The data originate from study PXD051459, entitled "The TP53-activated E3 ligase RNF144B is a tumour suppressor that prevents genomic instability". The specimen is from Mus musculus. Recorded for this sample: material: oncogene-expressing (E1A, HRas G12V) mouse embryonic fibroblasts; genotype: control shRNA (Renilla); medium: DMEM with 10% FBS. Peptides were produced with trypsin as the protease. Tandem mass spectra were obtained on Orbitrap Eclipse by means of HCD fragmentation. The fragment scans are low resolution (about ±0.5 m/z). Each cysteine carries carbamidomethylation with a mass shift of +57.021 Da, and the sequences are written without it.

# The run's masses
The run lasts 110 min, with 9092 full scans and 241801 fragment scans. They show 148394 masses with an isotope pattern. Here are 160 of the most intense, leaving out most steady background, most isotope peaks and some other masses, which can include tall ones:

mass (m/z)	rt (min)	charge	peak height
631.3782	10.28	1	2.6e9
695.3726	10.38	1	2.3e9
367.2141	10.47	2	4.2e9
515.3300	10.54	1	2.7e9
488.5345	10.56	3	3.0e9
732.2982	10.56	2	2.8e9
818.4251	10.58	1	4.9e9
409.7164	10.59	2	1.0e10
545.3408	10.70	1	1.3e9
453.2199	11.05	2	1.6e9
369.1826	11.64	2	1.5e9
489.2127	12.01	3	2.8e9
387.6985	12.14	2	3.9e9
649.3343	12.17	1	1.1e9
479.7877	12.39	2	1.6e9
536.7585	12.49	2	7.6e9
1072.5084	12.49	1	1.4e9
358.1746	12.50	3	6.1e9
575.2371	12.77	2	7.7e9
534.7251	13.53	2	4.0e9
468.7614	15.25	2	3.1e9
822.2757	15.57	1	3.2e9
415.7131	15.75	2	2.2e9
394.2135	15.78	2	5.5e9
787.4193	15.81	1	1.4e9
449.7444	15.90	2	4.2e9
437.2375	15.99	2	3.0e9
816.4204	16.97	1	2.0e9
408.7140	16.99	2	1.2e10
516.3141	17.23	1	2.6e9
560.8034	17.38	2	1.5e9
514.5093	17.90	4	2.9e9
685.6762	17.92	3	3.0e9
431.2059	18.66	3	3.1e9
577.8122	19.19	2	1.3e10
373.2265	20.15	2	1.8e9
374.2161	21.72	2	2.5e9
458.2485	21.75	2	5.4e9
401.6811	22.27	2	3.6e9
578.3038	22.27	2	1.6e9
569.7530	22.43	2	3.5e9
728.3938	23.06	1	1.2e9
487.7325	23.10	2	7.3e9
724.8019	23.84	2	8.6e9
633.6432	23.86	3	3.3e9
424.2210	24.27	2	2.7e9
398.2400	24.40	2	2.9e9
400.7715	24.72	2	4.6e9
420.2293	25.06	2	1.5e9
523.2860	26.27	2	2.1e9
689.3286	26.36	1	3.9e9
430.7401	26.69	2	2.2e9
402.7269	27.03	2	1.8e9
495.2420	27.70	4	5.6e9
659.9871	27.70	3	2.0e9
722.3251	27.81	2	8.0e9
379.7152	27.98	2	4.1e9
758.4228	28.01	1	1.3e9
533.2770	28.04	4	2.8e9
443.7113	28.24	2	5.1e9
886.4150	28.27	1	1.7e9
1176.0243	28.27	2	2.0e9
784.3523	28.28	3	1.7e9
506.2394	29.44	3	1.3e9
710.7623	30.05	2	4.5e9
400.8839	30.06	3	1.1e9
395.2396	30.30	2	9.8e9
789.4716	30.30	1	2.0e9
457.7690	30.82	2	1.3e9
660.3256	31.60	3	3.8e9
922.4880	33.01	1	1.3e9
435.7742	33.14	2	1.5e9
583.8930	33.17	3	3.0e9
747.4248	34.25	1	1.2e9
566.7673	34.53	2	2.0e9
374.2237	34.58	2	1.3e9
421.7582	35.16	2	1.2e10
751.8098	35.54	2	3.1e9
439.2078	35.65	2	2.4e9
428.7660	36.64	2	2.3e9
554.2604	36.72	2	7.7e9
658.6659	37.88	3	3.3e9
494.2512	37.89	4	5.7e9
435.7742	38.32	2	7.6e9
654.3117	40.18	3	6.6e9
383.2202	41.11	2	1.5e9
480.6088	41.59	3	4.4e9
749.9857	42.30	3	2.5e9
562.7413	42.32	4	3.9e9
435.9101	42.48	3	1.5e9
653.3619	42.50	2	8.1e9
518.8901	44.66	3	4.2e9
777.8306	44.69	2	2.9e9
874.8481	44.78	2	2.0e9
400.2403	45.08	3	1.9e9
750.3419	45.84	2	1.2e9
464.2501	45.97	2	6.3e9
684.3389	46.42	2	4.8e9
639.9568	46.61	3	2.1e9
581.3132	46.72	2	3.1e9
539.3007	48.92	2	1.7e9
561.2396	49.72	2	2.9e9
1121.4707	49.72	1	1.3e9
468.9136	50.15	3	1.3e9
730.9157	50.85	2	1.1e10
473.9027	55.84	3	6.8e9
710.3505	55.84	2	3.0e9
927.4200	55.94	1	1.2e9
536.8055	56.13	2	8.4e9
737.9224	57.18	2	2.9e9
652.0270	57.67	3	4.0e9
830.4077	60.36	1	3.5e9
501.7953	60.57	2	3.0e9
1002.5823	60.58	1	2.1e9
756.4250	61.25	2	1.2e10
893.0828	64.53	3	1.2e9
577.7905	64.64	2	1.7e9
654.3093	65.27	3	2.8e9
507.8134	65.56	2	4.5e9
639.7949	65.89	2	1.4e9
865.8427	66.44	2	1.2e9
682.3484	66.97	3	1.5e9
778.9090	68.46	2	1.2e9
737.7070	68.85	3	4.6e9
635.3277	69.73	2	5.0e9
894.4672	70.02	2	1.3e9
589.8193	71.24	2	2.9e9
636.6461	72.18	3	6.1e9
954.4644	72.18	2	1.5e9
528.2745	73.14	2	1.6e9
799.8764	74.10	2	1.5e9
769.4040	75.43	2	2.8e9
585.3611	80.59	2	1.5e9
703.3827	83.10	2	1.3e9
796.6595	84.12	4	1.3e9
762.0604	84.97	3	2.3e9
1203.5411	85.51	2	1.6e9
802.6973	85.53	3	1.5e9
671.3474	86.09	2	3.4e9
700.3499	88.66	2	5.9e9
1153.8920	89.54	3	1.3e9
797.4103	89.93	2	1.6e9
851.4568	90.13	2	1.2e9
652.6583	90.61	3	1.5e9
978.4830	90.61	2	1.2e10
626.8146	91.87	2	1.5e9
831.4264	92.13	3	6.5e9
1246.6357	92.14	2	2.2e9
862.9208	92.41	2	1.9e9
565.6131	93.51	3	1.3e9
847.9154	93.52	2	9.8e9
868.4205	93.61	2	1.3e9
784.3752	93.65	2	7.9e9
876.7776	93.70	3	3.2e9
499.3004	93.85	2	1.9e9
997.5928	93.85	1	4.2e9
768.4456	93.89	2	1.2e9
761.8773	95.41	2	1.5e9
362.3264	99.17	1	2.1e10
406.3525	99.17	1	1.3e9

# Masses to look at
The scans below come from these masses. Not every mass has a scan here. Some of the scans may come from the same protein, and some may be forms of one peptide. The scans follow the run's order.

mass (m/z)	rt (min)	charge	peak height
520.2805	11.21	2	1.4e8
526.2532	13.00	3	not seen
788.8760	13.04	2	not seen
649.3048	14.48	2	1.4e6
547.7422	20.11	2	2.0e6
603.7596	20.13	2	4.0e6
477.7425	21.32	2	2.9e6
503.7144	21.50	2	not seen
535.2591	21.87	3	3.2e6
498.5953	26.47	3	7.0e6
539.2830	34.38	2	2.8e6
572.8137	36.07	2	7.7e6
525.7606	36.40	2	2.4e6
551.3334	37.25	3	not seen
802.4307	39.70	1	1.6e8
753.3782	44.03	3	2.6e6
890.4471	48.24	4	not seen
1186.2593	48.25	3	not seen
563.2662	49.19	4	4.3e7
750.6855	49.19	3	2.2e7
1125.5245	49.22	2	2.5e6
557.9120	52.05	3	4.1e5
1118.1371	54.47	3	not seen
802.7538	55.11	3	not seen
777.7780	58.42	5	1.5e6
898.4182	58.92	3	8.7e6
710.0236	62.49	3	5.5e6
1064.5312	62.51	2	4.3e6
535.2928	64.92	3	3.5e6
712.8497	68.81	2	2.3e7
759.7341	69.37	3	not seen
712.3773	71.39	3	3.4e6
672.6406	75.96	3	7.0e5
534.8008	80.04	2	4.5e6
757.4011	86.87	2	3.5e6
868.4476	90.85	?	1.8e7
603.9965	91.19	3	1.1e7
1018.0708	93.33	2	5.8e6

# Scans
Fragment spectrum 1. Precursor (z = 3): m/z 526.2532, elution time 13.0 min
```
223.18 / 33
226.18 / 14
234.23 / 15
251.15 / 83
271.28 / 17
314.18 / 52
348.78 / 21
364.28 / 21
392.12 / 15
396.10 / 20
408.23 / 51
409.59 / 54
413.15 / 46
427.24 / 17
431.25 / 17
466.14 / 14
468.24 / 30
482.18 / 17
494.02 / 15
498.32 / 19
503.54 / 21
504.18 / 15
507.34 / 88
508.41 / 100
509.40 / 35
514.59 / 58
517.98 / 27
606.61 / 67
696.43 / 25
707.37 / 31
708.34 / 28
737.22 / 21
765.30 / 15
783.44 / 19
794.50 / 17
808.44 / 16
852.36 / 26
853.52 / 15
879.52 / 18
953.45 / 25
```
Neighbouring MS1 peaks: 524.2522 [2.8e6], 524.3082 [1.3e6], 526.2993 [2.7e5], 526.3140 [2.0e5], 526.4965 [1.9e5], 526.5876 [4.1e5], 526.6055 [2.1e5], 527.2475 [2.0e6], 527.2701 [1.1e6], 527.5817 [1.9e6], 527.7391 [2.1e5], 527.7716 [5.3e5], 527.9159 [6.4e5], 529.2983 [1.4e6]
Peak assignments:
y2+: 234.23
y4+: 408.23
y5+: 507.34
y6+: 606.61
y7+: 707.37
y8+: 794.50
b2+: 251.15
b4+: 466.14
b6+: 696.43
b6++: 348.78
b7+: 783.44
b7++: 392.12
b7-H2O+: 765.30
b8-H2O+: 852.36
b9-H2O+: 953.45
a2+: 223.18
b8-H2O+ isotope: 853.52
Candidates:
1. LHSQDDSSTVVSSSK, near certain, 99%

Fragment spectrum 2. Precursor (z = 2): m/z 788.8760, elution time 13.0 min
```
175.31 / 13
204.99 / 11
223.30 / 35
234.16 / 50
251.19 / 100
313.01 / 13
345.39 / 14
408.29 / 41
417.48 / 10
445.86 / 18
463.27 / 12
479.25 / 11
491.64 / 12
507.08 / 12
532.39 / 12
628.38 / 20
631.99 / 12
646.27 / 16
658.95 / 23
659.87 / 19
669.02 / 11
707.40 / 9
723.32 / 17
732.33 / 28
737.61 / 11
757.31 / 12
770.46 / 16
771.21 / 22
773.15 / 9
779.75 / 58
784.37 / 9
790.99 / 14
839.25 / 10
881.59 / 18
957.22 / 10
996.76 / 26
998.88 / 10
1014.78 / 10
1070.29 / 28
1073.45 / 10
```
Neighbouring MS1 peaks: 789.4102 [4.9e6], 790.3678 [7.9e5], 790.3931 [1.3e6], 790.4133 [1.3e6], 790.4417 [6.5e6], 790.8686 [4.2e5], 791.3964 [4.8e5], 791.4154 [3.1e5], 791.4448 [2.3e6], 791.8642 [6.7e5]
The same neutral mass as scan 1, at another charge and at about the same time. Recurring here: that scan's b2+, y2+, y4+, y5+ and y7+.
Peak assignments:
y2+: 234.16
y4+: 408.29
y5+: 507.08
y7+: 707.40
y9+: 881.59
y10+: 996.76
y14++: 732.33
b2+: 251.19
a2+: 223.30
parent-H2O++: 779.75
Candidates:
1. LHSQDDSSTVVSSSK, near certain, 99%

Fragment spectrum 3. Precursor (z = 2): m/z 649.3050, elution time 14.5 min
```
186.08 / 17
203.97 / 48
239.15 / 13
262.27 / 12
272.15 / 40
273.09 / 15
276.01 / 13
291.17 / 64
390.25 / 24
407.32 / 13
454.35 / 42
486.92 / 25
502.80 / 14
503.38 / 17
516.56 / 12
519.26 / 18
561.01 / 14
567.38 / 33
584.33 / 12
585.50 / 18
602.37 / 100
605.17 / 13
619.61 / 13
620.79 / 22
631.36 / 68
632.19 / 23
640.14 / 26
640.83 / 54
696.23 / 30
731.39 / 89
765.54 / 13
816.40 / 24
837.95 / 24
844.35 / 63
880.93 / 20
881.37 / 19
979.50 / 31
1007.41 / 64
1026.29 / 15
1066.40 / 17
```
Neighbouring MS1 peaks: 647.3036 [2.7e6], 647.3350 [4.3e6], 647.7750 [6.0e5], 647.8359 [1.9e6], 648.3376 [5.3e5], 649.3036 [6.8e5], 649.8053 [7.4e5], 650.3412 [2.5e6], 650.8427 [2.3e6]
Peak assignments:
y2+: 203.97
y3+: 291.17
y4+: 454.35
y5+: 567.38
y6+: 696.23
y9+: 1026.29
b2+: 272.15
b5+: 602.37
b6+: 731.39
b7+: 844.35
b8+: 1007.41
y2-H2O+: 186.08
b5-H2O+: 584.33
a7+: 816.40
parent-H2O++: 640.14
Candidates:
1. RDNTN(deam)EIYSGK, very likely, 90%
2. RDN(deam)TNEIYSGK, long shot, 5%

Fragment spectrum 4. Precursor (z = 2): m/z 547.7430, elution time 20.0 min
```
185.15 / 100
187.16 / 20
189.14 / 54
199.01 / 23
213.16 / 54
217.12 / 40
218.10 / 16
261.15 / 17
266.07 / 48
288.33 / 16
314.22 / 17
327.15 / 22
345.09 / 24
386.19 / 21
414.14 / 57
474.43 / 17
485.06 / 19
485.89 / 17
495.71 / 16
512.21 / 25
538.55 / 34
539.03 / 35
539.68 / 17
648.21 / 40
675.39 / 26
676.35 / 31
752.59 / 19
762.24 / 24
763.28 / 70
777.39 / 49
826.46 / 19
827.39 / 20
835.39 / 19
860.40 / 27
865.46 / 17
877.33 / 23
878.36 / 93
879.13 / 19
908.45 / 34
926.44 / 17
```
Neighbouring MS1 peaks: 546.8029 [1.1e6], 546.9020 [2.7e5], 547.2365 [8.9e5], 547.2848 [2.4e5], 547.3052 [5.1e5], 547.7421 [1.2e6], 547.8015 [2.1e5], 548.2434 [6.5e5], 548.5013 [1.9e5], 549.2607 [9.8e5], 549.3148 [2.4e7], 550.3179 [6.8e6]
Peak assignments:
y2+: 266.07
b2+: 213.16
b3+: 327.15
b4+: 414.14
b5+: 485.06
a2+: 185.15
a4+: 386.19
parent-H2O++: 539.03
Candidates:
1. LVNSATENCS, very likely, 95%

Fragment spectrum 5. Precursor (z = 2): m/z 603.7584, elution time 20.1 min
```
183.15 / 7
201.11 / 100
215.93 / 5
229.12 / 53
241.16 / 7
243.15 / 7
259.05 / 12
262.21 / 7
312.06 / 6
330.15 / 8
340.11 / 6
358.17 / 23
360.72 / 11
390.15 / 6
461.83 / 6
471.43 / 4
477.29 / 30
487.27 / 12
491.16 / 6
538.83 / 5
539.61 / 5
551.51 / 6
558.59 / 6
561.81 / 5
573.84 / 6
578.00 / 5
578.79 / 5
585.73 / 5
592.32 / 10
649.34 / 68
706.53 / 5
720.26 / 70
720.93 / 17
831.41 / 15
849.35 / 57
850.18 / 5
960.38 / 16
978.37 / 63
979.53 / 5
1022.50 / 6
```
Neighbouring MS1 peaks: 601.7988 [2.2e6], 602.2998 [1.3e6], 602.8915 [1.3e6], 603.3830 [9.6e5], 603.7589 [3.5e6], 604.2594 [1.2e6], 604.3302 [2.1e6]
Peak assignments:
y2+: 262.21
y4+: 390.15
y5+: 477.29
y6+: 592.32
y7+: 649.34
y8+: 720.26
y8++: 360.72
y9+: 849.35
y10+: 978.37
b2+: 229.12
b3+: 358.17
b4+: 487.27
y9-H2O+: 831.41
y10-H2O+: 960.38
b3-H2O+: 340.11
a2+: 201.11
a3+: 330.15
y9+ isotope: 850.18
y10+ isotope: 979.53
Candidates:
1. DLEEAGDSGADK, near certain, 99%

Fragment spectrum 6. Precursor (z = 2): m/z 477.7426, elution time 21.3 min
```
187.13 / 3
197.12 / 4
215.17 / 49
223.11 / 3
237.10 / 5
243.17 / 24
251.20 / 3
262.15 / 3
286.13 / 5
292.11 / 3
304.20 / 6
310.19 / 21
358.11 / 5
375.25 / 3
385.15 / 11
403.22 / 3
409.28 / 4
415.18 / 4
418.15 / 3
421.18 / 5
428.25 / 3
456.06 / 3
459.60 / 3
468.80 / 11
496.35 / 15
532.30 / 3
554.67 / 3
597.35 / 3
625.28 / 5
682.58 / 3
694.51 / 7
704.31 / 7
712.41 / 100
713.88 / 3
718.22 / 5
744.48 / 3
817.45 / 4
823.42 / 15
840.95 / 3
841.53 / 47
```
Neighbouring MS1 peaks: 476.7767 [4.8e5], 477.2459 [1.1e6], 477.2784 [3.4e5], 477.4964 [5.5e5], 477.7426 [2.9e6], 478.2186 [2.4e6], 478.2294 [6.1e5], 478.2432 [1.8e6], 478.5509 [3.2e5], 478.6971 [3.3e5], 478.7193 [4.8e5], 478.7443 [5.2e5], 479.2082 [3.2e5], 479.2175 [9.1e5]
Peak assignments:
y2+: 310.19
y3+: 409.28
y4+: 496.35
y5+: 625.28
y6+: 712.41
y7+: 841.53
y7++: 421.18
b2+: 243.17
y2-H2O+: 292.11
y7-H2O+: 823.42
a2+: 215.17
parent-H2O++: 468.80
Candidates:
1. LESESVYK, near certain, 99%

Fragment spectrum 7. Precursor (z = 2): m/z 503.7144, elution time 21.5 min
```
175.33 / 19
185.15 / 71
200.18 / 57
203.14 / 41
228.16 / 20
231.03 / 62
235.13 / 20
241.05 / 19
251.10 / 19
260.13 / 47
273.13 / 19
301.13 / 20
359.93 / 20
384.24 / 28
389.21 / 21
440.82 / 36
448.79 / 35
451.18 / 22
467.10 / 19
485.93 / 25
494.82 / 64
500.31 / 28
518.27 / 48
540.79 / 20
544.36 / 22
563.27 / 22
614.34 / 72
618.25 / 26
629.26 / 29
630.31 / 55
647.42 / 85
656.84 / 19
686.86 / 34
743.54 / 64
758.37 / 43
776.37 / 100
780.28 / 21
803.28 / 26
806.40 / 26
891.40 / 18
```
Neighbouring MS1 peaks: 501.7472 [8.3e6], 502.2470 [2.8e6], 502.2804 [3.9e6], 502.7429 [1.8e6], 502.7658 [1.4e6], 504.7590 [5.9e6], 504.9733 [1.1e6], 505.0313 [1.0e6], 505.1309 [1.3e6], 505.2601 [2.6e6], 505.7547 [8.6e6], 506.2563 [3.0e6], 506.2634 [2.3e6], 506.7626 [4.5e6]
Peak assignments:
y2+: 260.13
y3+: 389.21
y4+: 518.27
y5+: 647.42
y6+: 776.37
y7+: 891.40
b2+: 231.03
b5+: 618.25
y4-H2O+: 500.31
y5-H2O+: 629.26
a2+: 203.14
parent-H2O++: 494.82
Candidates:
1. DDEEEELK, near certain, 99%

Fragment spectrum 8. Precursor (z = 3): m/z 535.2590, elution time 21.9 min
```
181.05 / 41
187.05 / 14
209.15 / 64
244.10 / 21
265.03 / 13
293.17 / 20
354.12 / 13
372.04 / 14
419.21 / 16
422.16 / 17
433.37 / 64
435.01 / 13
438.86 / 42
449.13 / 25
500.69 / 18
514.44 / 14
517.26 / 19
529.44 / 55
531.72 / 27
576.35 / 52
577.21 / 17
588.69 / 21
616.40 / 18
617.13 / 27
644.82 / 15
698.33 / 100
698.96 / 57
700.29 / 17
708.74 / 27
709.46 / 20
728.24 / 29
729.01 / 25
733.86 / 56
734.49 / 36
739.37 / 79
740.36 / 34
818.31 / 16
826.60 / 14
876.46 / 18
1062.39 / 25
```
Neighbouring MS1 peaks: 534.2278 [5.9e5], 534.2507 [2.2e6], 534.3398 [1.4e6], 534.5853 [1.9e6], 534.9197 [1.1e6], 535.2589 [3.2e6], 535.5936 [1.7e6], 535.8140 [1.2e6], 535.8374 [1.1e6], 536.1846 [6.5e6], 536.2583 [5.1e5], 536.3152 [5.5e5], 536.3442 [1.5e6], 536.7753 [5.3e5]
Peak assignments:
y5+: 576.35
y6+: 739.37
y7+: 876.46
y7++: 438.86
y7+++: 293.17
y9+: 1062.39
y9++: 531.72
y10++: 588.69
y11++: 617.13
y12++: 698.33
y13++: 733.86
b2+: 209.15
b3+: 372.04
b7+: 728.24
b8++: 433.37
b3-H2O+: 354.12
a2+: 181.05
parent-H2O+++: 529.44
y5+ isotope: 577.21
y6+ isotope: 740.36
Candidates:
1. HAYGLGEHYNSVTR, near certain, 99%

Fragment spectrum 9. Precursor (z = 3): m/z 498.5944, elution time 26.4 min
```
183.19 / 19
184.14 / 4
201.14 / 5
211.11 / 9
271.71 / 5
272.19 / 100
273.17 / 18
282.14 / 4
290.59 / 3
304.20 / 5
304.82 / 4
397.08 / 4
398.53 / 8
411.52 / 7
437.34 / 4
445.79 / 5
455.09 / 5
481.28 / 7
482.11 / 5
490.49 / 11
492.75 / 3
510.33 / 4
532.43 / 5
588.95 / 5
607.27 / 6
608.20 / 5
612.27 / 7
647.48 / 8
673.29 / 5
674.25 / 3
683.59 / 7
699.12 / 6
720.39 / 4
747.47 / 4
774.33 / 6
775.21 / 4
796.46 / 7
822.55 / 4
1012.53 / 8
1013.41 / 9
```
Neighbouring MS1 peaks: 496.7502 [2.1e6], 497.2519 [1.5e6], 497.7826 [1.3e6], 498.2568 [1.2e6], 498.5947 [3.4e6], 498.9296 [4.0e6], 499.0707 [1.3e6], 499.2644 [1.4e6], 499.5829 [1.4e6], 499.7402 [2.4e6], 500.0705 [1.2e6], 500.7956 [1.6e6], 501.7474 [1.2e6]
Peak assignments:
y2+: 272.19
y7+: 673.29
y8+: 774.33
b2+: 211.11
b3+: 282.14
b6+: 607.27
b6++: 304.20
b7+: 720.39
b10++: 490.49
a2+: 183.19
Candidates:
1. PLASTHLTSAAGDPR, near certain, 99%

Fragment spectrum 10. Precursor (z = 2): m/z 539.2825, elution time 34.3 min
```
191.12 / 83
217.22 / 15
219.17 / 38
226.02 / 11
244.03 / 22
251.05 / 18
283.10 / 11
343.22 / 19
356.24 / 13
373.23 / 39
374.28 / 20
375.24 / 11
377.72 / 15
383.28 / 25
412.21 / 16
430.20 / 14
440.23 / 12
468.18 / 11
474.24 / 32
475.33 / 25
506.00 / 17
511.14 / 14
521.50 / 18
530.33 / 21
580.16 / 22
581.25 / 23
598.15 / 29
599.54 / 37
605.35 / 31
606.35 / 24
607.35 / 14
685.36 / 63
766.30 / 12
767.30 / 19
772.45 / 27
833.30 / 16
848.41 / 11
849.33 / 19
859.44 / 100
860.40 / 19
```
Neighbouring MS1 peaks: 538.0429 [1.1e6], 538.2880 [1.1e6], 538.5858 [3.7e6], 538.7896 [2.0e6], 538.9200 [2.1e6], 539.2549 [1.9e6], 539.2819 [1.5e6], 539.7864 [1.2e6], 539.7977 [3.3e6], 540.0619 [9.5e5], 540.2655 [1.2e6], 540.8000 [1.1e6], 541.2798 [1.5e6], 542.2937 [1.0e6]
Peak assignments:
y6+: 685.36
y6++: 343.22
y7+: 772.45
y8+: 859.44
y8++: 430.20
b2+: 219.17
a2+: 191.12
parent-H2O++: 530.33
Candidates:
1. AFSSPELQAK, very likely, 90%

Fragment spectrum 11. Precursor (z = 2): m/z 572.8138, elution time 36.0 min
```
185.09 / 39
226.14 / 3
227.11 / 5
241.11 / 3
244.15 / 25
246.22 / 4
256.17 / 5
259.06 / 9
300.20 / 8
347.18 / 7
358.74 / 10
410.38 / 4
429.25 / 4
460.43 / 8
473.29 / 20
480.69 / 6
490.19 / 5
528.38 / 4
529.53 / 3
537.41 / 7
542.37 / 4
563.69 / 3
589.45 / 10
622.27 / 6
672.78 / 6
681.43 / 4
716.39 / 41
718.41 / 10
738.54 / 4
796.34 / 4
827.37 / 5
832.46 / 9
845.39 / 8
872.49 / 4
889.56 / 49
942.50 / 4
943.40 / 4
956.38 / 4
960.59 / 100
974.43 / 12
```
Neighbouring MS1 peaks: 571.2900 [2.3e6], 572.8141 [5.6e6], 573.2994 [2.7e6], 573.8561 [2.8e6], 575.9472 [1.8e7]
Peak assignments:
y2+: 246.22
y3+: 347.18
y4+: 460.43
y5+: 589.45
y6+: 718.41
y7+: 832.46
y8+: 889.56
y9+: 960.59
y10++: 537.41
b2+: 185.09
b3+: 256.17
y8-NH3+: 872.49
y9-H2O+: 942.50
Candidates:
1. ALAGNEELTVK, near certain, 99%

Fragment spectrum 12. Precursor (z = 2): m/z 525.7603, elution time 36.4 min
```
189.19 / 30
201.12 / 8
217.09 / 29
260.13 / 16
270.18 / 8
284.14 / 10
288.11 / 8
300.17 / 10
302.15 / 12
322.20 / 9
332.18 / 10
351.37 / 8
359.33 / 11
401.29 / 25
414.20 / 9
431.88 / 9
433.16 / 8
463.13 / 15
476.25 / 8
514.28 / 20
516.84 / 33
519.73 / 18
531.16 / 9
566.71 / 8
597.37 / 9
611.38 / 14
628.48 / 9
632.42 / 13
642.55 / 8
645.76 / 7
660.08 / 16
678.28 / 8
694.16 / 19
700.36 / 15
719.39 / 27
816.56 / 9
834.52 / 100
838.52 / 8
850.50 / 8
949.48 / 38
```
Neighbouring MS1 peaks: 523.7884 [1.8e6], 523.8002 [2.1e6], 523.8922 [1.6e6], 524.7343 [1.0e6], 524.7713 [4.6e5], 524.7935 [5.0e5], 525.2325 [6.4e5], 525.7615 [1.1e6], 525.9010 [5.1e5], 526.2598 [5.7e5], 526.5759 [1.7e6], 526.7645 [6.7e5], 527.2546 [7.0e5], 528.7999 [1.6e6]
Peak assignments:
y2+: 260.13
y3+: 359.33
y5+: 632.42
y6+: 719.39
y7+: 834.52
y8+: 949.48
b2+: 217.09
b3+: 332.18
a2+: 189.19
parent-H2O++: 516.84
Candidates:
1. TDDSCIVLK, near certain, 99%

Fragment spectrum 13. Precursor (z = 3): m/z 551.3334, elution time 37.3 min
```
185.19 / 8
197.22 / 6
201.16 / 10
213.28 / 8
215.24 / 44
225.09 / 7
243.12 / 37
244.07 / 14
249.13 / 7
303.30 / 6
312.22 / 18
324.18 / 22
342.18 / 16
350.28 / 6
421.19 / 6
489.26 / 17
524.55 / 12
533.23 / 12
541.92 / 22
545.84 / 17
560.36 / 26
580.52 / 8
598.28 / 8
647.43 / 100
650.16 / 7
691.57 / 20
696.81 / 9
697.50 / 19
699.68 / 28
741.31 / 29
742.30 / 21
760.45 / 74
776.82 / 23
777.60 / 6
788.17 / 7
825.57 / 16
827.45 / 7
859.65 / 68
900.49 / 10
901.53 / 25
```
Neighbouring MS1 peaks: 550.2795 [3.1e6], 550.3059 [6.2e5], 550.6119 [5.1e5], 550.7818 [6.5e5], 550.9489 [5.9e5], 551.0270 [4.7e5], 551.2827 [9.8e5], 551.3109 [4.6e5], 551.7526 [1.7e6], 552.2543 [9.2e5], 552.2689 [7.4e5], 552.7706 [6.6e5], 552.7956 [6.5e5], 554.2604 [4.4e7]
Peak assignments:
y6+: 699.68
y6++: 350.28
y7+: 827.45
b5+: 598.28
b6+: 697.50
b7+: 825.57
b11++: 647.43
b12++: 696.81
b5-H2O+: 580.52
Candidates:
1. RLQLSVQKPDQVIK, near certain, 99%

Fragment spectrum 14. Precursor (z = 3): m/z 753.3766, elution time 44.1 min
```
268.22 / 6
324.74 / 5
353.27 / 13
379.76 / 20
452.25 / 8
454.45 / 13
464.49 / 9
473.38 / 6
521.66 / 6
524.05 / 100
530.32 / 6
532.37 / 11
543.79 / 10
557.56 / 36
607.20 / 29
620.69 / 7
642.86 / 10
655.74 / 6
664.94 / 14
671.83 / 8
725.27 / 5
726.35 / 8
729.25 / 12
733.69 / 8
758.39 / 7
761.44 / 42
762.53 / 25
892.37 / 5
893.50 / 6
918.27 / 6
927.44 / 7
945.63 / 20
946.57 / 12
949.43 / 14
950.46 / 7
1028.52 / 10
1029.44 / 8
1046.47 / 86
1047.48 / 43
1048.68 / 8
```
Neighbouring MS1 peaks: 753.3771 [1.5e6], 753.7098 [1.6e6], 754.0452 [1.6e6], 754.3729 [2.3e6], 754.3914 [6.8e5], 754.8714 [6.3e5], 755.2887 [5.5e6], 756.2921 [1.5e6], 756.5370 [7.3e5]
Peak assignments:
y10+: 892.37
y11+: 949.43
y12+: 1046.47
y12++: 524.05
b6++: 324.74
b7+: 761.44
b9+: 945.63
b9++: 473.38
b11++: 557.56
b12++: 607.20
y5-NH3+: 530.32
y12-H2O+: 1028.52
b9-H2O+: 927.44
b7+ isotope: 762.53
b9+ isotope: 946.57
y11+ isotope: 950.46
y12-H2O+ isotope: 1029.44
y12+ isotope: 1047.48
Candidates:
1. RPAEPPLPSPAVPGGGSGSNN(deam)GNK, toss-up, 60%
2. RPAEPPLPSPAVPGGGSGSNNGN(deam)K, long shot, 15%
3. RPAEPPLPSPAVPGGGSGSN(deam)NGNK, long shot, 10%

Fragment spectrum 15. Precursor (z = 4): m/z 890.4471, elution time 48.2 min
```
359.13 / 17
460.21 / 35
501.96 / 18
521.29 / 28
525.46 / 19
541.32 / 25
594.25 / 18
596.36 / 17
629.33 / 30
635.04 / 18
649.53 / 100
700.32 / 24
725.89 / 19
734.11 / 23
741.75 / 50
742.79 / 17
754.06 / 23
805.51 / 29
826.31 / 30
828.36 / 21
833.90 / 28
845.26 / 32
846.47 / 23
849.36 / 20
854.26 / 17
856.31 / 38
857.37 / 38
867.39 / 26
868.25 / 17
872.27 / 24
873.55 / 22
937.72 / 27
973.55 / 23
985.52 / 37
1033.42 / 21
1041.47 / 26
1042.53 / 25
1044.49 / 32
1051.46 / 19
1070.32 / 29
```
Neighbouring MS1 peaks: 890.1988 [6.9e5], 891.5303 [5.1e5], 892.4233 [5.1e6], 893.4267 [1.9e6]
Peak assignments:
y7+: 845.26
y8+: 973.55
y9+: 1044.49
y12++: 649.53
y14++: 741.75
b5+: 629.33
b7+: 856.31
b9+: 1041.47
b9++: 521.29
b16++: 867.39
a6+: 700.32
y7-NH3+ or a7+: 828.36
Candidates:
1. RQESQVQQGPAPPTQTSAPSPSPVGAQNEDLQVK as its M+2 isotope, very likely, 90%

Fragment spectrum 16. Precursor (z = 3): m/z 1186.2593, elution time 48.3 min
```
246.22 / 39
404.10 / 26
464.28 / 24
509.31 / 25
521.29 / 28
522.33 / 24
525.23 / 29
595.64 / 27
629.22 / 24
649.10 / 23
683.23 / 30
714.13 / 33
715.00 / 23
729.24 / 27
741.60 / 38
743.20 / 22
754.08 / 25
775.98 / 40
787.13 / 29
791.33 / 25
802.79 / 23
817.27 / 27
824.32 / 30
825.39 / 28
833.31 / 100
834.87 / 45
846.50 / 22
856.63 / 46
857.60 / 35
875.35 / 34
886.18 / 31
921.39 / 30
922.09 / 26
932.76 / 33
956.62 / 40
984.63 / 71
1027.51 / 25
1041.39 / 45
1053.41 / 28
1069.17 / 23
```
Peak assignments:
y2+: 246.22
y14++: 741.60
b5+: 629.22
b7+: 856.63
b8+: 984.63
b9+: 1041.39
b9++: 521.29
b15++: 817.27
y20++ or y9-NH3+: 1027.51
Candidates:
1. RQESQVQQGPAPPTQTSAPSPSPVGAQNEDLQVK, very likely, 90%

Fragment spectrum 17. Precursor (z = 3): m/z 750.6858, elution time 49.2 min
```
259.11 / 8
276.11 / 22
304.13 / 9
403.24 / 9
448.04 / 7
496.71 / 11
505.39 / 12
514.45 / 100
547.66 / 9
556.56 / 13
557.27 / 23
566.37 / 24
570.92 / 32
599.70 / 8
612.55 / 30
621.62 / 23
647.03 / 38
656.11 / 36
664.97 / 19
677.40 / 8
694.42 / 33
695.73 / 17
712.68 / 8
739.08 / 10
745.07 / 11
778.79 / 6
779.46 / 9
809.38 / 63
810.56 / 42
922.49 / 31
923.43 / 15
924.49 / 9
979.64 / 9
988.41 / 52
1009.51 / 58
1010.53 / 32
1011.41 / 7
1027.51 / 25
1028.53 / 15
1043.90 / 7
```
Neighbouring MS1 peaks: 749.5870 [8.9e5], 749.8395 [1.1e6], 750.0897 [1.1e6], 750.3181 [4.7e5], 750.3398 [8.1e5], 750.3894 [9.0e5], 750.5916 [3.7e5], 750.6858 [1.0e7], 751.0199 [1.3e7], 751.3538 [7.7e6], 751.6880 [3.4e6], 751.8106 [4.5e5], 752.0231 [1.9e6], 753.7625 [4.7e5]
Peak assignments:
y2+: 304.13
y3+: 403.24
y4+: 566.37
y5+: 694.42
y6+: 809.38
y7+: 922.49
y8+: 1009.51
y17++: 988.41
b2+: 276.11
b9+: 1027.51
b9++: 514.45
b10++: 570.92
b11++: 621.62
b12++: 664.97
b14++: 778.79
y5-NH3+: 677.40
b2-NH3+: 259.11
y8++ or b9-H2O++: 505.39
y10++ or b11-H2O++: 612.55
parent-H2O+++: 745.07
y6+ isotope: 810.56
y7+ isotope: 923.43
y8+ isotope: 1010.53
b9+ isotope: 1028.53
Candidates:
1. FQSSHHSTDITSLDQYVER, near certain, 99%

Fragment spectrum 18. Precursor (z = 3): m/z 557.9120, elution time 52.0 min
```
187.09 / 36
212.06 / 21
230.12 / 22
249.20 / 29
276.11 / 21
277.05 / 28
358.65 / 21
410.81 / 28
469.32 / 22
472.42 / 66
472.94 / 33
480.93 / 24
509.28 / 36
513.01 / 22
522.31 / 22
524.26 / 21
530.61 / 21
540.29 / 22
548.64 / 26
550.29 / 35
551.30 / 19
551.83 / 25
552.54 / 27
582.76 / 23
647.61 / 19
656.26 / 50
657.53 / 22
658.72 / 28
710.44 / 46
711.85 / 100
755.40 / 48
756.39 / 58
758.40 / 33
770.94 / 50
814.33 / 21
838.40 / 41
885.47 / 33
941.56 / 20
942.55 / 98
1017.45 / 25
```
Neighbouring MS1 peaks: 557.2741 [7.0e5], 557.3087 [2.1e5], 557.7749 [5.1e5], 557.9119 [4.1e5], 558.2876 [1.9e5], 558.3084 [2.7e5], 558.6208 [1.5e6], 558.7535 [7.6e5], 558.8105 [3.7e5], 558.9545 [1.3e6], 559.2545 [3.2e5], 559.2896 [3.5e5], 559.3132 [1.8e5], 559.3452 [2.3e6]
Peak assignments:
y8+: 1017.45
y8++: 509.28
y9++: 582.76
y10++: 656.26
y12++: 770.94
y7++ or y11+++: 480.93
Candidates:
1. MTQFFGHNFEEER, very likely, 90%

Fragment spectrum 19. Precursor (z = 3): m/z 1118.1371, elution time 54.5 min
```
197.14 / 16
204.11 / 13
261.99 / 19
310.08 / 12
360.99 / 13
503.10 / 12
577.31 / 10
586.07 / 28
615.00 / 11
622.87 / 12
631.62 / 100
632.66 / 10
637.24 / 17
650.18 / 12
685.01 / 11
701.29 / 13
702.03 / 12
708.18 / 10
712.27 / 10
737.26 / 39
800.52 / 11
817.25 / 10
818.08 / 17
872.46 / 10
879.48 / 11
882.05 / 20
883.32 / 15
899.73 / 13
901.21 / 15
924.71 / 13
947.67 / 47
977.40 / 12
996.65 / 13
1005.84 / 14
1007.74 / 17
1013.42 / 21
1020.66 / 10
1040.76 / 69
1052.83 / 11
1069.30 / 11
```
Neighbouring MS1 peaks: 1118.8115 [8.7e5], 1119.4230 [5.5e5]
Peak assignments:
y2+: 261.99
y3+: 360.99
y6+: 650.18
y9+: 977.40
y14++: 817.25
y15++: 882.05
y16++: 947.67
y18++: 1040.76
y28+++: 1052.83
b2+: 197.14
y19+++ or y13++: 737.26
Candidates:
1. VPTEEEDGSSLEADMECPN(deam)QRPTESSDVDK, likely, 70%
2. VPTEEEDGSSLEADMECPNQ(deam)RPTESSDVDK, long shot, 10%

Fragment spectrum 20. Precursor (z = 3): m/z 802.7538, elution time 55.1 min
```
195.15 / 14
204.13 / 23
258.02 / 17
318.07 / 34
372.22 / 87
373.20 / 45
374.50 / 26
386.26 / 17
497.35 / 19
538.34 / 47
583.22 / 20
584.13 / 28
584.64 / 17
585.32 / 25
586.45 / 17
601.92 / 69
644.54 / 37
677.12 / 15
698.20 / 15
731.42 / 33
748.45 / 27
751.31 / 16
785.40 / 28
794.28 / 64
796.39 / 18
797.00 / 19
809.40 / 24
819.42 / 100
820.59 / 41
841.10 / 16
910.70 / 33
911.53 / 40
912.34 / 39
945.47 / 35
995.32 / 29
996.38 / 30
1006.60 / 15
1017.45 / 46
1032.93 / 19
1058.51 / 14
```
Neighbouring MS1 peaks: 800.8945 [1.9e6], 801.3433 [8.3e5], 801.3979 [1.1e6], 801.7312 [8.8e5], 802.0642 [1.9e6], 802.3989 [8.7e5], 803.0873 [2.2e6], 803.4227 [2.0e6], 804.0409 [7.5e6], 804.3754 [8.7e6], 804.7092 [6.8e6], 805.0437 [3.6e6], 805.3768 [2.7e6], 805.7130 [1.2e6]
Peak assignments:
y6+: 644.54
y7+: 731.42
y9+: 945.47
y11++: 601.92
y16++: 794.28
b5+: 538.34
b6++: 318.07
b7+: 748.45
b8+: 819.42
y16-H2O++: 785.40
parent-H2O+++: 797.00
b8+ isotope: 820.59
Candidates:
1. RVPGQPLAPGSGSPCTLSPLTGEK, very likely, 90%

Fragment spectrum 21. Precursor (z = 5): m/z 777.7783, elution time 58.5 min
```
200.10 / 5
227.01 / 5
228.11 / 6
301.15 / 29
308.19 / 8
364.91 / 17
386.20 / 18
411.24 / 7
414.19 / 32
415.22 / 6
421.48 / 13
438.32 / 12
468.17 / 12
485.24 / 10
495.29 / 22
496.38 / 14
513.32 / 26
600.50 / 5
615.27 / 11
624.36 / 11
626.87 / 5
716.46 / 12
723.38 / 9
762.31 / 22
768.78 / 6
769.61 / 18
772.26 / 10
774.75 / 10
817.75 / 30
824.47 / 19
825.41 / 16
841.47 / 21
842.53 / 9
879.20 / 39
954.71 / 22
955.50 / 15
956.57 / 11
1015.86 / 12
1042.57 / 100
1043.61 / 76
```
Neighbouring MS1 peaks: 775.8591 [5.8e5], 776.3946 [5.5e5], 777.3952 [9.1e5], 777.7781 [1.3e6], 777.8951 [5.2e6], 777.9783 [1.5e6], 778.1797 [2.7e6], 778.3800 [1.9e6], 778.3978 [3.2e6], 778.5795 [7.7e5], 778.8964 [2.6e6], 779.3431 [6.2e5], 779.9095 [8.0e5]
Peak assignments:
y20+++: 723.38
y23+++: 817.75
y25+++: 879.20
y29+++: 1015.86
b5+: 615.27
b5++: 308.19
b6++: 364.91
b7+: 841.47
b7++: 421.48
b9++: 513.32
b2-NH3+: 227.01
b7-NH3+: 824.47
b7+ isotope: 842.53
Candidates:
1. RSFSHLLPSPEPSPEGSYVGQHSQGLGGHYADSYLK, toss-up, 60%

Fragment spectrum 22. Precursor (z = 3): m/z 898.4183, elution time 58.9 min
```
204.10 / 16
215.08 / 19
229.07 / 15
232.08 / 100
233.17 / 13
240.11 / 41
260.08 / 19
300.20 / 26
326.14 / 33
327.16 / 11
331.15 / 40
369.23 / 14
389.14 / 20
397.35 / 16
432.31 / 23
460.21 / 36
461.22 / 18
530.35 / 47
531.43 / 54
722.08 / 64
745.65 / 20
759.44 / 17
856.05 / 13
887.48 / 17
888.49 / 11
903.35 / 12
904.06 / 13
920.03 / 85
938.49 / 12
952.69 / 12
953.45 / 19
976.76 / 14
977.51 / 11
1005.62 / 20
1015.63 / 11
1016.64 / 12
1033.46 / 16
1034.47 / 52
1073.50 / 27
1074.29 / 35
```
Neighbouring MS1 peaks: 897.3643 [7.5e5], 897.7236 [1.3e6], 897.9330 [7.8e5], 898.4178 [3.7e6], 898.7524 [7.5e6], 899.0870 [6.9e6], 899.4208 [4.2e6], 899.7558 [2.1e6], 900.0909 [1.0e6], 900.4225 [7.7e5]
Peak assignments:
y2+: 260.08
y5+: 530.35
y8+: 759.44
y10+: 887.48
y11+: 1015.63
y19++: 976.76
y21++: 1033.46
y22+++: 722.08
y23+++: 745.65
b2+: 232.08
b3+: 331.15
b4+: 460.21
b5+: 531.43
b10+: 953.45
b17++: 904.06
a2+: 204.10
y10+ isotope: 888.49
Candidates:
1. ACVEAPGGNPICSLHDQGAGGN(deam)GNVLK, near certain, 98%

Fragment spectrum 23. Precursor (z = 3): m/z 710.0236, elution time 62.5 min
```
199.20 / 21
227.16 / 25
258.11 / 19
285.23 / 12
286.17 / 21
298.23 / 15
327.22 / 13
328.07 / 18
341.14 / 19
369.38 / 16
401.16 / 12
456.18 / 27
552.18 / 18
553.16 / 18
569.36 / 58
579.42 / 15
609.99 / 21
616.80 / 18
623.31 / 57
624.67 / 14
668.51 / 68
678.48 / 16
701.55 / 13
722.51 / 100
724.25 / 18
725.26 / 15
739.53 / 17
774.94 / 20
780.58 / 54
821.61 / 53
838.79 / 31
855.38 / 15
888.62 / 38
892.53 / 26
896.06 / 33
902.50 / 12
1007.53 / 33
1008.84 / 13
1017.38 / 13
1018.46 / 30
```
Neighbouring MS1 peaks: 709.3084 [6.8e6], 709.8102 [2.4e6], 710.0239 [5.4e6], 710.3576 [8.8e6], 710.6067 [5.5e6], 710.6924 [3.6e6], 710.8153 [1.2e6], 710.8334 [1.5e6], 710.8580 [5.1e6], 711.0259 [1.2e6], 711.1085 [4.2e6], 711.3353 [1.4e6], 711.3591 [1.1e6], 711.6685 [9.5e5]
Peak assignments:
y5+: 623.31
y6+: 722.51
y7+: 821.61
y8+: 892.53
y9+: 1007.53
y11++: 616.80
y14++: 780.58
b2+: 227.16
b3+: 298.23
b4+: 369.38
b6+: 569.36
b6++: 285.23
b12-H2O++: 609.99
a2+: 199.20
y4+ or b11-H2O++: 552.18
Candidates:
1. LLAAAEPDDPQDAVVANQYK, near certain, 99%

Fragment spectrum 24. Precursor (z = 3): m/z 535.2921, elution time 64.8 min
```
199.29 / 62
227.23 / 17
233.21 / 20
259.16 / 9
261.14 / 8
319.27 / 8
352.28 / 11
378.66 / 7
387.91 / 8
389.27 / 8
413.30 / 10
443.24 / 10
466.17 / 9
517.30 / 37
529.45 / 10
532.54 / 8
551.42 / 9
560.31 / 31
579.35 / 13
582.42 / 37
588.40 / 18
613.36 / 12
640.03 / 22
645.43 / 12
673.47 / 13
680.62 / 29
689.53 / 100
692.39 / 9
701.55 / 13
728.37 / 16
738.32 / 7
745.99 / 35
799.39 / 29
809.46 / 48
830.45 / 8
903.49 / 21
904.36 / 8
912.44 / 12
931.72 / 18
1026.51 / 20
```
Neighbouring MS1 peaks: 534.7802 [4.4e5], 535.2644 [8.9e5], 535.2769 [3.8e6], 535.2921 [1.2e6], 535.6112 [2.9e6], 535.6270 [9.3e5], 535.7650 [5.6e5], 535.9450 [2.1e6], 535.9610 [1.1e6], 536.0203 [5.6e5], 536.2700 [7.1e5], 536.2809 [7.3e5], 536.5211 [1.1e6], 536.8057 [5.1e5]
Peak assignments:
y4+: 517.30
y5+: 588.40
y6+: 701.55
y7+: 830.45
y8+: 931.72
y8++: 466.17
b4+: 413.30
b5+: 560.31
b6+: 673.47
b7++: 387.91
b8+: 903.49
b7-H2O++: 378.66
a5+: 532.54
a6+: 645.43
parent-H2O+++: 529.45
b8+ isotope: 904.36
Candidates:
1. RGAQFLTELAPLCK, near certain, 99%

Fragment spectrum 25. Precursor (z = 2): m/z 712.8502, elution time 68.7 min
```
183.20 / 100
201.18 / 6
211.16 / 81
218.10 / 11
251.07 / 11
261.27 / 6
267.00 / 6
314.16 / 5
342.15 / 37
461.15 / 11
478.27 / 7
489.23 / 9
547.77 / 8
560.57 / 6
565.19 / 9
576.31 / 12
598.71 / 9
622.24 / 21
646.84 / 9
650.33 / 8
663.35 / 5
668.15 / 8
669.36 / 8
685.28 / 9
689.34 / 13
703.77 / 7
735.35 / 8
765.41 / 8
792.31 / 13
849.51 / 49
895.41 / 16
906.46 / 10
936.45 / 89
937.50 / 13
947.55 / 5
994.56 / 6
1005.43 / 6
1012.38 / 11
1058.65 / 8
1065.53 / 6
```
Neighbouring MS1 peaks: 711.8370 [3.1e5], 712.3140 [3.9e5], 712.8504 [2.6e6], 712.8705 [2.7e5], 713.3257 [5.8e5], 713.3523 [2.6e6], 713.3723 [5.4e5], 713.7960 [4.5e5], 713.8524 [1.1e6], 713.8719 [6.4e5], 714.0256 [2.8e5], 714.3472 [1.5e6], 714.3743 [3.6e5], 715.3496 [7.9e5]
Peak assignments:
y2+: 218.10
y4+: 478.27
y5+: 565.19
y6+: 622.24
y7+: 735.35
y8+: 792.31
y9+: 849.51
y10+: 936.45
b2+: 211.16
b3+: 342.15
b4+: 489.23
b5+: 576.31
b10+: 947.55
y2-NH3+: 201.18
y11-H2O+: 1065.53
y12-H2O++: 598.71
a2+: 183.20
a3+: 314.16
y4-NH3+ or a4+: 461.15
parent-H2O++: 703.77
y10+ isotope: 937.50
Candidates:
1. PIMFSGGIGSMEAK, near certain, 99%

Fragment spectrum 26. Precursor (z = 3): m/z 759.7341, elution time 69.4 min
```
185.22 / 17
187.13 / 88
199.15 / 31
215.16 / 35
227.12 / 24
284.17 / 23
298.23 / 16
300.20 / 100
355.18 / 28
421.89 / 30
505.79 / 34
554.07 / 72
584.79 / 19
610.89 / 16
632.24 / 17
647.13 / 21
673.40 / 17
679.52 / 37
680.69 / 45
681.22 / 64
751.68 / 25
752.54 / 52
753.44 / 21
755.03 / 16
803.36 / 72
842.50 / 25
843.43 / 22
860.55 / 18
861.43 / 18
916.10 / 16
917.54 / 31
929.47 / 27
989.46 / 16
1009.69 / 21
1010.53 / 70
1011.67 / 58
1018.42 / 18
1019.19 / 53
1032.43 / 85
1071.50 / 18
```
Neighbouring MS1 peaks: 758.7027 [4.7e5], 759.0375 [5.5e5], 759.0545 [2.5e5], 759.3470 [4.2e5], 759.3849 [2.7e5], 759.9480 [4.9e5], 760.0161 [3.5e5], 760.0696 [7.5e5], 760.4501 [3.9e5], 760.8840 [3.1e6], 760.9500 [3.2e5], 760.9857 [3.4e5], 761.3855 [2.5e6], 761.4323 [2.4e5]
Peak assignments:
y7+: 842.50
y9+: 1010.53
y9++: 505.79
y13++: 681.22
y15++: 803.36
y16++: 860.55
y20++: 1032.43
b2+: 215.16
b7+: 673.40
b9+: 917.54
b11+: 1071.50
b12++: 584.79
b3-H2O+: 284.17
a2+: 187.13
y7++ or y12+++: 421.89
y5+ or y12++: 632.24
Candidates:
1. TLSGAQDPFPGPVPAPLEEARK, very likely, 90%

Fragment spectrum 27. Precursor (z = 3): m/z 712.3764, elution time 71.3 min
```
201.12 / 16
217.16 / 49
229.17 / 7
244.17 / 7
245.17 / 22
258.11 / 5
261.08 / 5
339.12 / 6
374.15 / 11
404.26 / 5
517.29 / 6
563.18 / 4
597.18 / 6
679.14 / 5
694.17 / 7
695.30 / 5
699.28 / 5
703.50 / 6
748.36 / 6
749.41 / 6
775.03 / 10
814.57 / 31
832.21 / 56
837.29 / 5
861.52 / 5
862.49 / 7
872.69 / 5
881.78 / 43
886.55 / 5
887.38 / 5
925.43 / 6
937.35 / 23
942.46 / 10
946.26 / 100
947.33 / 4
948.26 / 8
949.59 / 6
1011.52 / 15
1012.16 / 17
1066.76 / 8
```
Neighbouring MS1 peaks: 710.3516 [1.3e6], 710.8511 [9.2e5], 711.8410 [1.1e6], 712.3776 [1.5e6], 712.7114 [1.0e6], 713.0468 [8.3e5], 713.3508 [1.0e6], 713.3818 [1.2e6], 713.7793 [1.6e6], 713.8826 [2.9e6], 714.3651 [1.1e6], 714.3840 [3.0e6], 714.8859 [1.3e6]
Peak assignments:
y3+: 404.26
y4+: 517.29
y7+: 814.57
y8+: 942.46
y13++: 775.03
y14++: 832.21
y15++: 881.78
y16++: 946.26
y17++: 1011.52
b2+: 245.17
b3+: 374.15
y2-H2O+: 258.11
a2+: 217.16
y16-H2O++ or y16-NH3++: 937.35
Candidates:
1. LMEVNENILHQPSLLQEK, near certain, 99%

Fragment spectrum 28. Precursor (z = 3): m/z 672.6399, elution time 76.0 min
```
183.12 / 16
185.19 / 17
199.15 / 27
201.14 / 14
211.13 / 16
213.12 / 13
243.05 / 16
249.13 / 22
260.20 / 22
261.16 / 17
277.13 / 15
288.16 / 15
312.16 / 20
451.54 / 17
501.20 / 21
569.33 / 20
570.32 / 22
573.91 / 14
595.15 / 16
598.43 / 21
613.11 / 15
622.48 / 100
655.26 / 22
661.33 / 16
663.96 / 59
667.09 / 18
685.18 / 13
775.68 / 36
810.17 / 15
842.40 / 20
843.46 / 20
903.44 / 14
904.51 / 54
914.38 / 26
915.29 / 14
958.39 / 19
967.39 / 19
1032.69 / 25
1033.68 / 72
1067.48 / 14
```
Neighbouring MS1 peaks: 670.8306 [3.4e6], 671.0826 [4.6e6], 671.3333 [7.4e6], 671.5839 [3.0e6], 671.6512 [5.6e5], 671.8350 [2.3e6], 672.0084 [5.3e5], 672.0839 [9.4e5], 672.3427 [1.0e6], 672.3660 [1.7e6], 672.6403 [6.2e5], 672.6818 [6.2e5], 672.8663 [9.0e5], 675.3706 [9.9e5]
Peak assignments:
y2+: 288.16
y4+: 598.43
y6+: 842.40
b5+: 569.33
b8+: 914.38
b8+ isotope: 915.29
Candidates:
1. RGEIIDN(deam)DMEDEFYLR, long shot, 35%
2. R(cit)GEIIDNDMEDEFYLR, long shot, 25%

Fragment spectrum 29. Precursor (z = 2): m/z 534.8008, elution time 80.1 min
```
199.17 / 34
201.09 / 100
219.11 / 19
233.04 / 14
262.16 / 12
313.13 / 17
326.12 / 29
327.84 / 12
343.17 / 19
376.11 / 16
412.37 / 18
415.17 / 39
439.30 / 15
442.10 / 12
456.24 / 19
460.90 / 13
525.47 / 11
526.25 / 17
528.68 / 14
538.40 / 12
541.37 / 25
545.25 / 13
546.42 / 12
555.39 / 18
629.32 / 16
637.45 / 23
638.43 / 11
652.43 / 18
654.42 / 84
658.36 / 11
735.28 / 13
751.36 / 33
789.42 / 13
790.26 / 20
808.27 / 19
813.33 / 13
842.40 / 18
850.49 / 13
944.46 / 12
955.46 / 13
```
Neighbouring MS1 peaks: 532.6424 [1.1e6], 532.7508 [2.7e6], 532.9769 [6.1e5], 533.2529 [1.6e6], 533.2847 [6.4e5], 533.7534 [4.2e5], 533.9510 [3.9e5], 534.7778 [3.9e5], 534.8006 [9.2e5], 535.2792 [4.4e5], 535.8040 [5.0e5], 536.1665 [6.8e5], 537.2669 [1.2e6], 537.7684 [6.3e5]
Peak assignments:
y2+: 219.11
y4+: 415.17
b2+: 199.17
b3+: 313.13
b4+: 412.37
b5+: 541.37
b6+: 654.42
b7+: 751.36
b8+: 850.49
y2-H2O+: 201.09
b6-NH3+: 637.45
b6-NH3+ isotope: 638.43
Candidates:
1. VVNVELPVEA, near certain, 99%

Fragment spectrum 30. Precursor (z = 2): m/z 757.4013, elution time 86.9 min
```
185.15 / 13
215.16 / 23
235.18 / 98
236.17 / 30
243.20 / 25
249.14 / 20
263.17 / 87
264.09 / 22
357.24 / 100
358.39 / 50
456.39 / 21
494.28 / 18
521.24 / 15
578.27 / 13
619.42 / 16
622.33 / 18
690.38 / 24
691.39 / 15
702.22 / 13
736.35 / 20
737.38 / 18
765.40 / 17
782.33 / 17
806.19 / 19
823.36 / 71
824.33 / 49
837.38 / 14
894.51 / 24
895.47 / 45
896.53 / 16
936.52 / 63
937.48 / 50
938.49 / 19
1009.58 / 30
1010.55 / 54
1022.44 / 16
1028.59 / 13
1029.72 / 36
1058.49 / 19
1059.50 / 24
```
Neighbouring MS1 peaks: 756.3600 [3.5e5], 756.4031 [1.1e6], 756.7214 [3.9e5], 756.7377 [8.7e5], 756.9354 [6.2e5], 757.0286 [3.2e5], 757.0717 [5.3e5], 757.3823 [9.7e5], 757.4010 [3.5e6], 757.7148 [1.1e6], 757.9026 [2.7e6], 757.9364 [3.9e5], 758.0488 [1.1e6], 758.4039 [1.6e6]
Peak assignments:
y3+: 357.24
y4+: 456.39
y5+: 619.42
y6+: 690.38
y7+: 837.38
y8+: 894.51
y9+: 1009.58
b2+: 263.17
b8+: 895.47
b9+: 1058.49
y2-NH3+: 243.20
a2+: 235.18
b8+ isotope: 896.53
Candidates:
1. VYLEDGFAYVPLK, near certain, 99%

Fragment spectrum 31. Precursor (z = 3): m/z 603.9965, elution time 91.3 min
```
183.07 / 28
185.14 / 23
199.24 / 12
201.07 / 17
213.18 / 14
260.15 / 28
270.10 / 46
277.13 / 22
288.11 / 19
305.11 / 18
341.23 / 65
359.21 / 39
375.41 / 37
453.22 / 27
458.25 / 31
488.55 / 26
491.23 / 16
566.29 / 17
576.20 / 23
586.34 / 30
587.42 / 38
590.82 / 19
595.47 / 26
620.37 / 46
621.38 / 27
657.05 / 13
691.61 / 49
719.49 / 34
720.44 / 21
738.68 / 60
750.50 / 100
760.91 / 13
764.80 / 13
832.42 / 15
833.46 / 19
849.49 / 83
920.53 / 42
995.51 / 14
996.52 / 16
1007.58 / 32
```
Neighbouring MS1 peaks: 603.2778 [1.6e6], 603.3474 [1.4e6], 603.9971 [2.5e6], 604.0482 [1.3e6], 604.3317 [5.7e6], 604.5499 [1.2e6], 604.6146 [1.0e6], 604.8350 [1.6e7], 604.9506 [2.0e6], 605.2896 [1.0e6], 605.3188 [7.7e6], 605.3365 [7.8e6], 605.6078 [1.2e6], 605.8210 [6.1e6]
Peak assignments:
y2+: 288.11
y3+: 375.41
b12++: 620.37
y2-H2O+: 270.10
b2-H2O+: 185.14
Candidates:
1. MATAVHRNGSLTPVSLR, toss-up, 45%
2. AIIASNIMYIVGQYPR as its M+1 isotope, long shot, 15%

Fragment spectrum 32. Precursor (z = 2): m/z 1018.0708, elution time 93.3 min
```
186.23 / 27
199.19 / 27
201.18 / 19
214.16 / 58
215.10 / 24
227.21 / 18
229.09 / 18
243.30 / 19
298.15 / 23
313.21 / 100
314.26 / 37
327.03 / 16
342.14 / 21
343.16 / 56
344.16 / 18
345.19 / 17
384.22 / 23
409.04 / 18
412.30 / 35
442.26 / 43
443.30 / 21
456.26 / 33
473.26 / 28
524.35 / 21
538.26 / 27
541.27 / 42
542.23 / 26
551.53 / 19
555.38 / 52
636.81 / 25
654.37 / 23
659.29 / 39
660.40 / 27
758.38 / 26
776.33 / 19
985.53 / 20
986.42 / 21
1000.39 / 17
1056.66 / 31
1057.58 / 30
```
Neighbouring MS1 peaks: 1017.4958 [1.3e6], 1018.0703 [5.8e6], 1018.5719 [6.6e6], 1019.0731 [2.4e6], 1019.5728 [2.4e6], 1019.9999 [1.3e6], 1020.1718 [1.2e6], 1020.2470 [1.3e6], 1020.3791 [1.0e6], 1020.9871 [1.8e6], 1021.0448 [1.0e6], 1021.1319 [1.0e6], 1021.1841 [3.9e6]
Compared with scan 29, this peptide measures about 966.54 Da heavier. Shared peaks include scan 29's b2+, b3+, b4+, b5+ and b6+.
Peak assignments:
y3+: 345.19
y4+: 473.26
y5+: 659.29
y6+: 758.38
y8+: 985.53
y9+: 1056.66
b2+: 199.19
b3+: 313.21
b4+: 412.30
b5+: 541.27
b6+: 654.37
y2-H2O+: 214.16
y4-NH3+: 456.26
b5-NH3+: 524.35
a4+: 384.22
Candidates:
1. VVNVELPVEANLVWQLGR, near certain, 99%

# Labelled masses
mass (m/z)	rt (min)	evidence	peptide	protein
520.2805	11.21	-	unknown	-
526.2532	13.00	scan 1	LHSQDDSSTVVSSSK	Bptf
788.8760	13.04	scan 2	LHSQDDSSTVVSSSK	Bptf
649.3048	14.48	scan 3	RDNTN(deam)EIYSGK (site uncertain)	Itgb1
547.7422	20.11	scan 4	LVNSATENCS	Otud6b
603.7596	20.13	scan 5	DLEEAGDSGADK	Gbf1
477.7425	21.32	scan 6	LESESVYK	Prim2
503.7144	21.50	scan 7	DDEEEELK	Ctnnbl1
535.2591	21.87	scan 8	HAYGLGEHYNSVTR	Otud6b
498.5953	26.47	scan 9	PLASTHLTSAAGDPR	Gbf1
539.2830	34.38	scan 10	AFSSPELQAK	Pfas
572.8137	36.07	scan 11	ALAGNEELTVK	Hsp90b1
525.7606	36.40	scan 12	TDDSCIVLK	Armc8
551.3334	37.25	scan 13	RLQLSVQKPDQVIK	Med28
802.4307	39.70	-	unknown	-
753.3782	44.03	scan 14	RPAEPPLPSPAVPGGGSGSNN(deam)GNK (site uncertain)	Raver1
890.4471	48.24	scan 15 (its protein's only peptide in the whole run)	RQESQVQQGPAPPTQTSAPSPSPVGAQNEDLQVK as its M+2 isotope	Gle1 (rests on one peptide)
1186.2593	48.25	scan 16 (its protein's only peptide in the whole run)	RQESQVQQGPAPPTQTSAPSPSPVGAQNEDLQVK	Gle1 (rests on one peptide)
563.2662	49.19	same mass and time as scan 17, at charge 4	FQSSHHSTDITSLDQYVER	Hsp90b1
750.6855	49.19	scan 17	FQSSHHSTDITSLDQYVER	Hsp90b1
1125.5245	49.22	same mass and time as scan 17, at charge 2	FQSSHHSTDITSLDQYVER	Hsp90b1
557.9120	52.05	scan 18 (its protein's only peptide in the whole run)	MTQFFGHNFEEER	Dmxl1 (rests on one peptide)
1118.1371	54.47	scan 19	VPTEEEDGSSLEADMECPN(deam)QRPTESSDVDK (site uncertain)	Hsph1
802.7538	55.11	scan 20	RVPGQPLAPGSGSPCTLSPLTGEK	Gtse1
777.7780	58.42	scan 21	RSFSHLLPSPEPSPEGSYVGQHSQGLGGHYADSYLK (uncertain)	Raver1, if the peptide is right
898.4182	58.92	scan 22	ACVEAPGGNPICSLHDQGAGGN(deam)GNVLK	Pfas
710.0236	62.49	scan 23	LLAAAEPDDPQDAVVANQYK	Ube2k
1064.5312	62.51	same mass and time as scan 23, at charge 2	LLAAAEPDDPQDAVVANQYK	Ube2k
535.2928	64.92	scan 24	RGAQFLTELAPLCK	Abitram
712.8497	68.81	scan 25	PIMFSGGIGSMEAK	Pfas
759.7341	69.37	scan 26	TLSGAQDPFPGPVPAPLEEARK	Wdr46
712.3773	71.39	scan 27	LMEVNENILHQPSLLQEK	Abitram
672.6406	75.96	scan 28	RGEIIDN(deam)DMEDEFYLR (only a guess)	Ctnnbl1, if the peptide is right
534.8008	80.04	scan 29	VVNVELPVEA	Hsph1
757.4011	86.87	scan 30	VYLEDGFAYVPLK	Prim2
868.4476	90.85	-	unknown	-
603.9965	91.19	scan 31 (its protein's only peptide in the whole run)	MATAVHRNGSLTPVSLR (only a guess)	Or9s13, if the peptide is right (rests on one peptide)
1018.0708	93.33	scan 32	VVNVELPVEANLVWQLGR	Hsph1

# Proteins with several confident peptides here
- Scans 4 and 8: 2 peptides of Deubiquitinase OTUD6B (Otud6b, Q8K2H2). These scans cover residues 271-294 of its 294 residues.
- Scans 5 and 9: 2 peptides of Golgi-specific brefeldin A-resistance guanine nucleotide exchange factor 1 (Gbf1, Q6DFZ1). These scans cover residues 663-674 and 1737-1751 of its 1861 residues.
- Scans 6 and 30: 2 peptides of DNA primase large subunit (Prim2, P33610). These scans cover residues 178-185 and 200-212 of its 505 residues.
- Scans 10, 22 and 25: 3 peptides of Phosphoribosylformylglycinamidine synthase (Pfas, Q5SUR0). These scans cover residues 423-436, 501-527 and 1238-1247 of its 1337 residues.
- Scans 11 and 17: 2 peptides of Endoplasmin (Hsp90b1, P08113). These scans cover residues 125-135 and 512-530 of its 802 residues.
- Scans 19, 29 and 32: 3 peptides of Heat shock protein 105 kDa (Hsph1, Q61699). These scans cover residues 501-530 and 592-609 of its 858 residues.
- Scans 24 and 27: 2 peptides of Protein Abitram (Abitram, Q80ZQ9). These scans cover residues 99-112 and 131-148 of its 193 residues.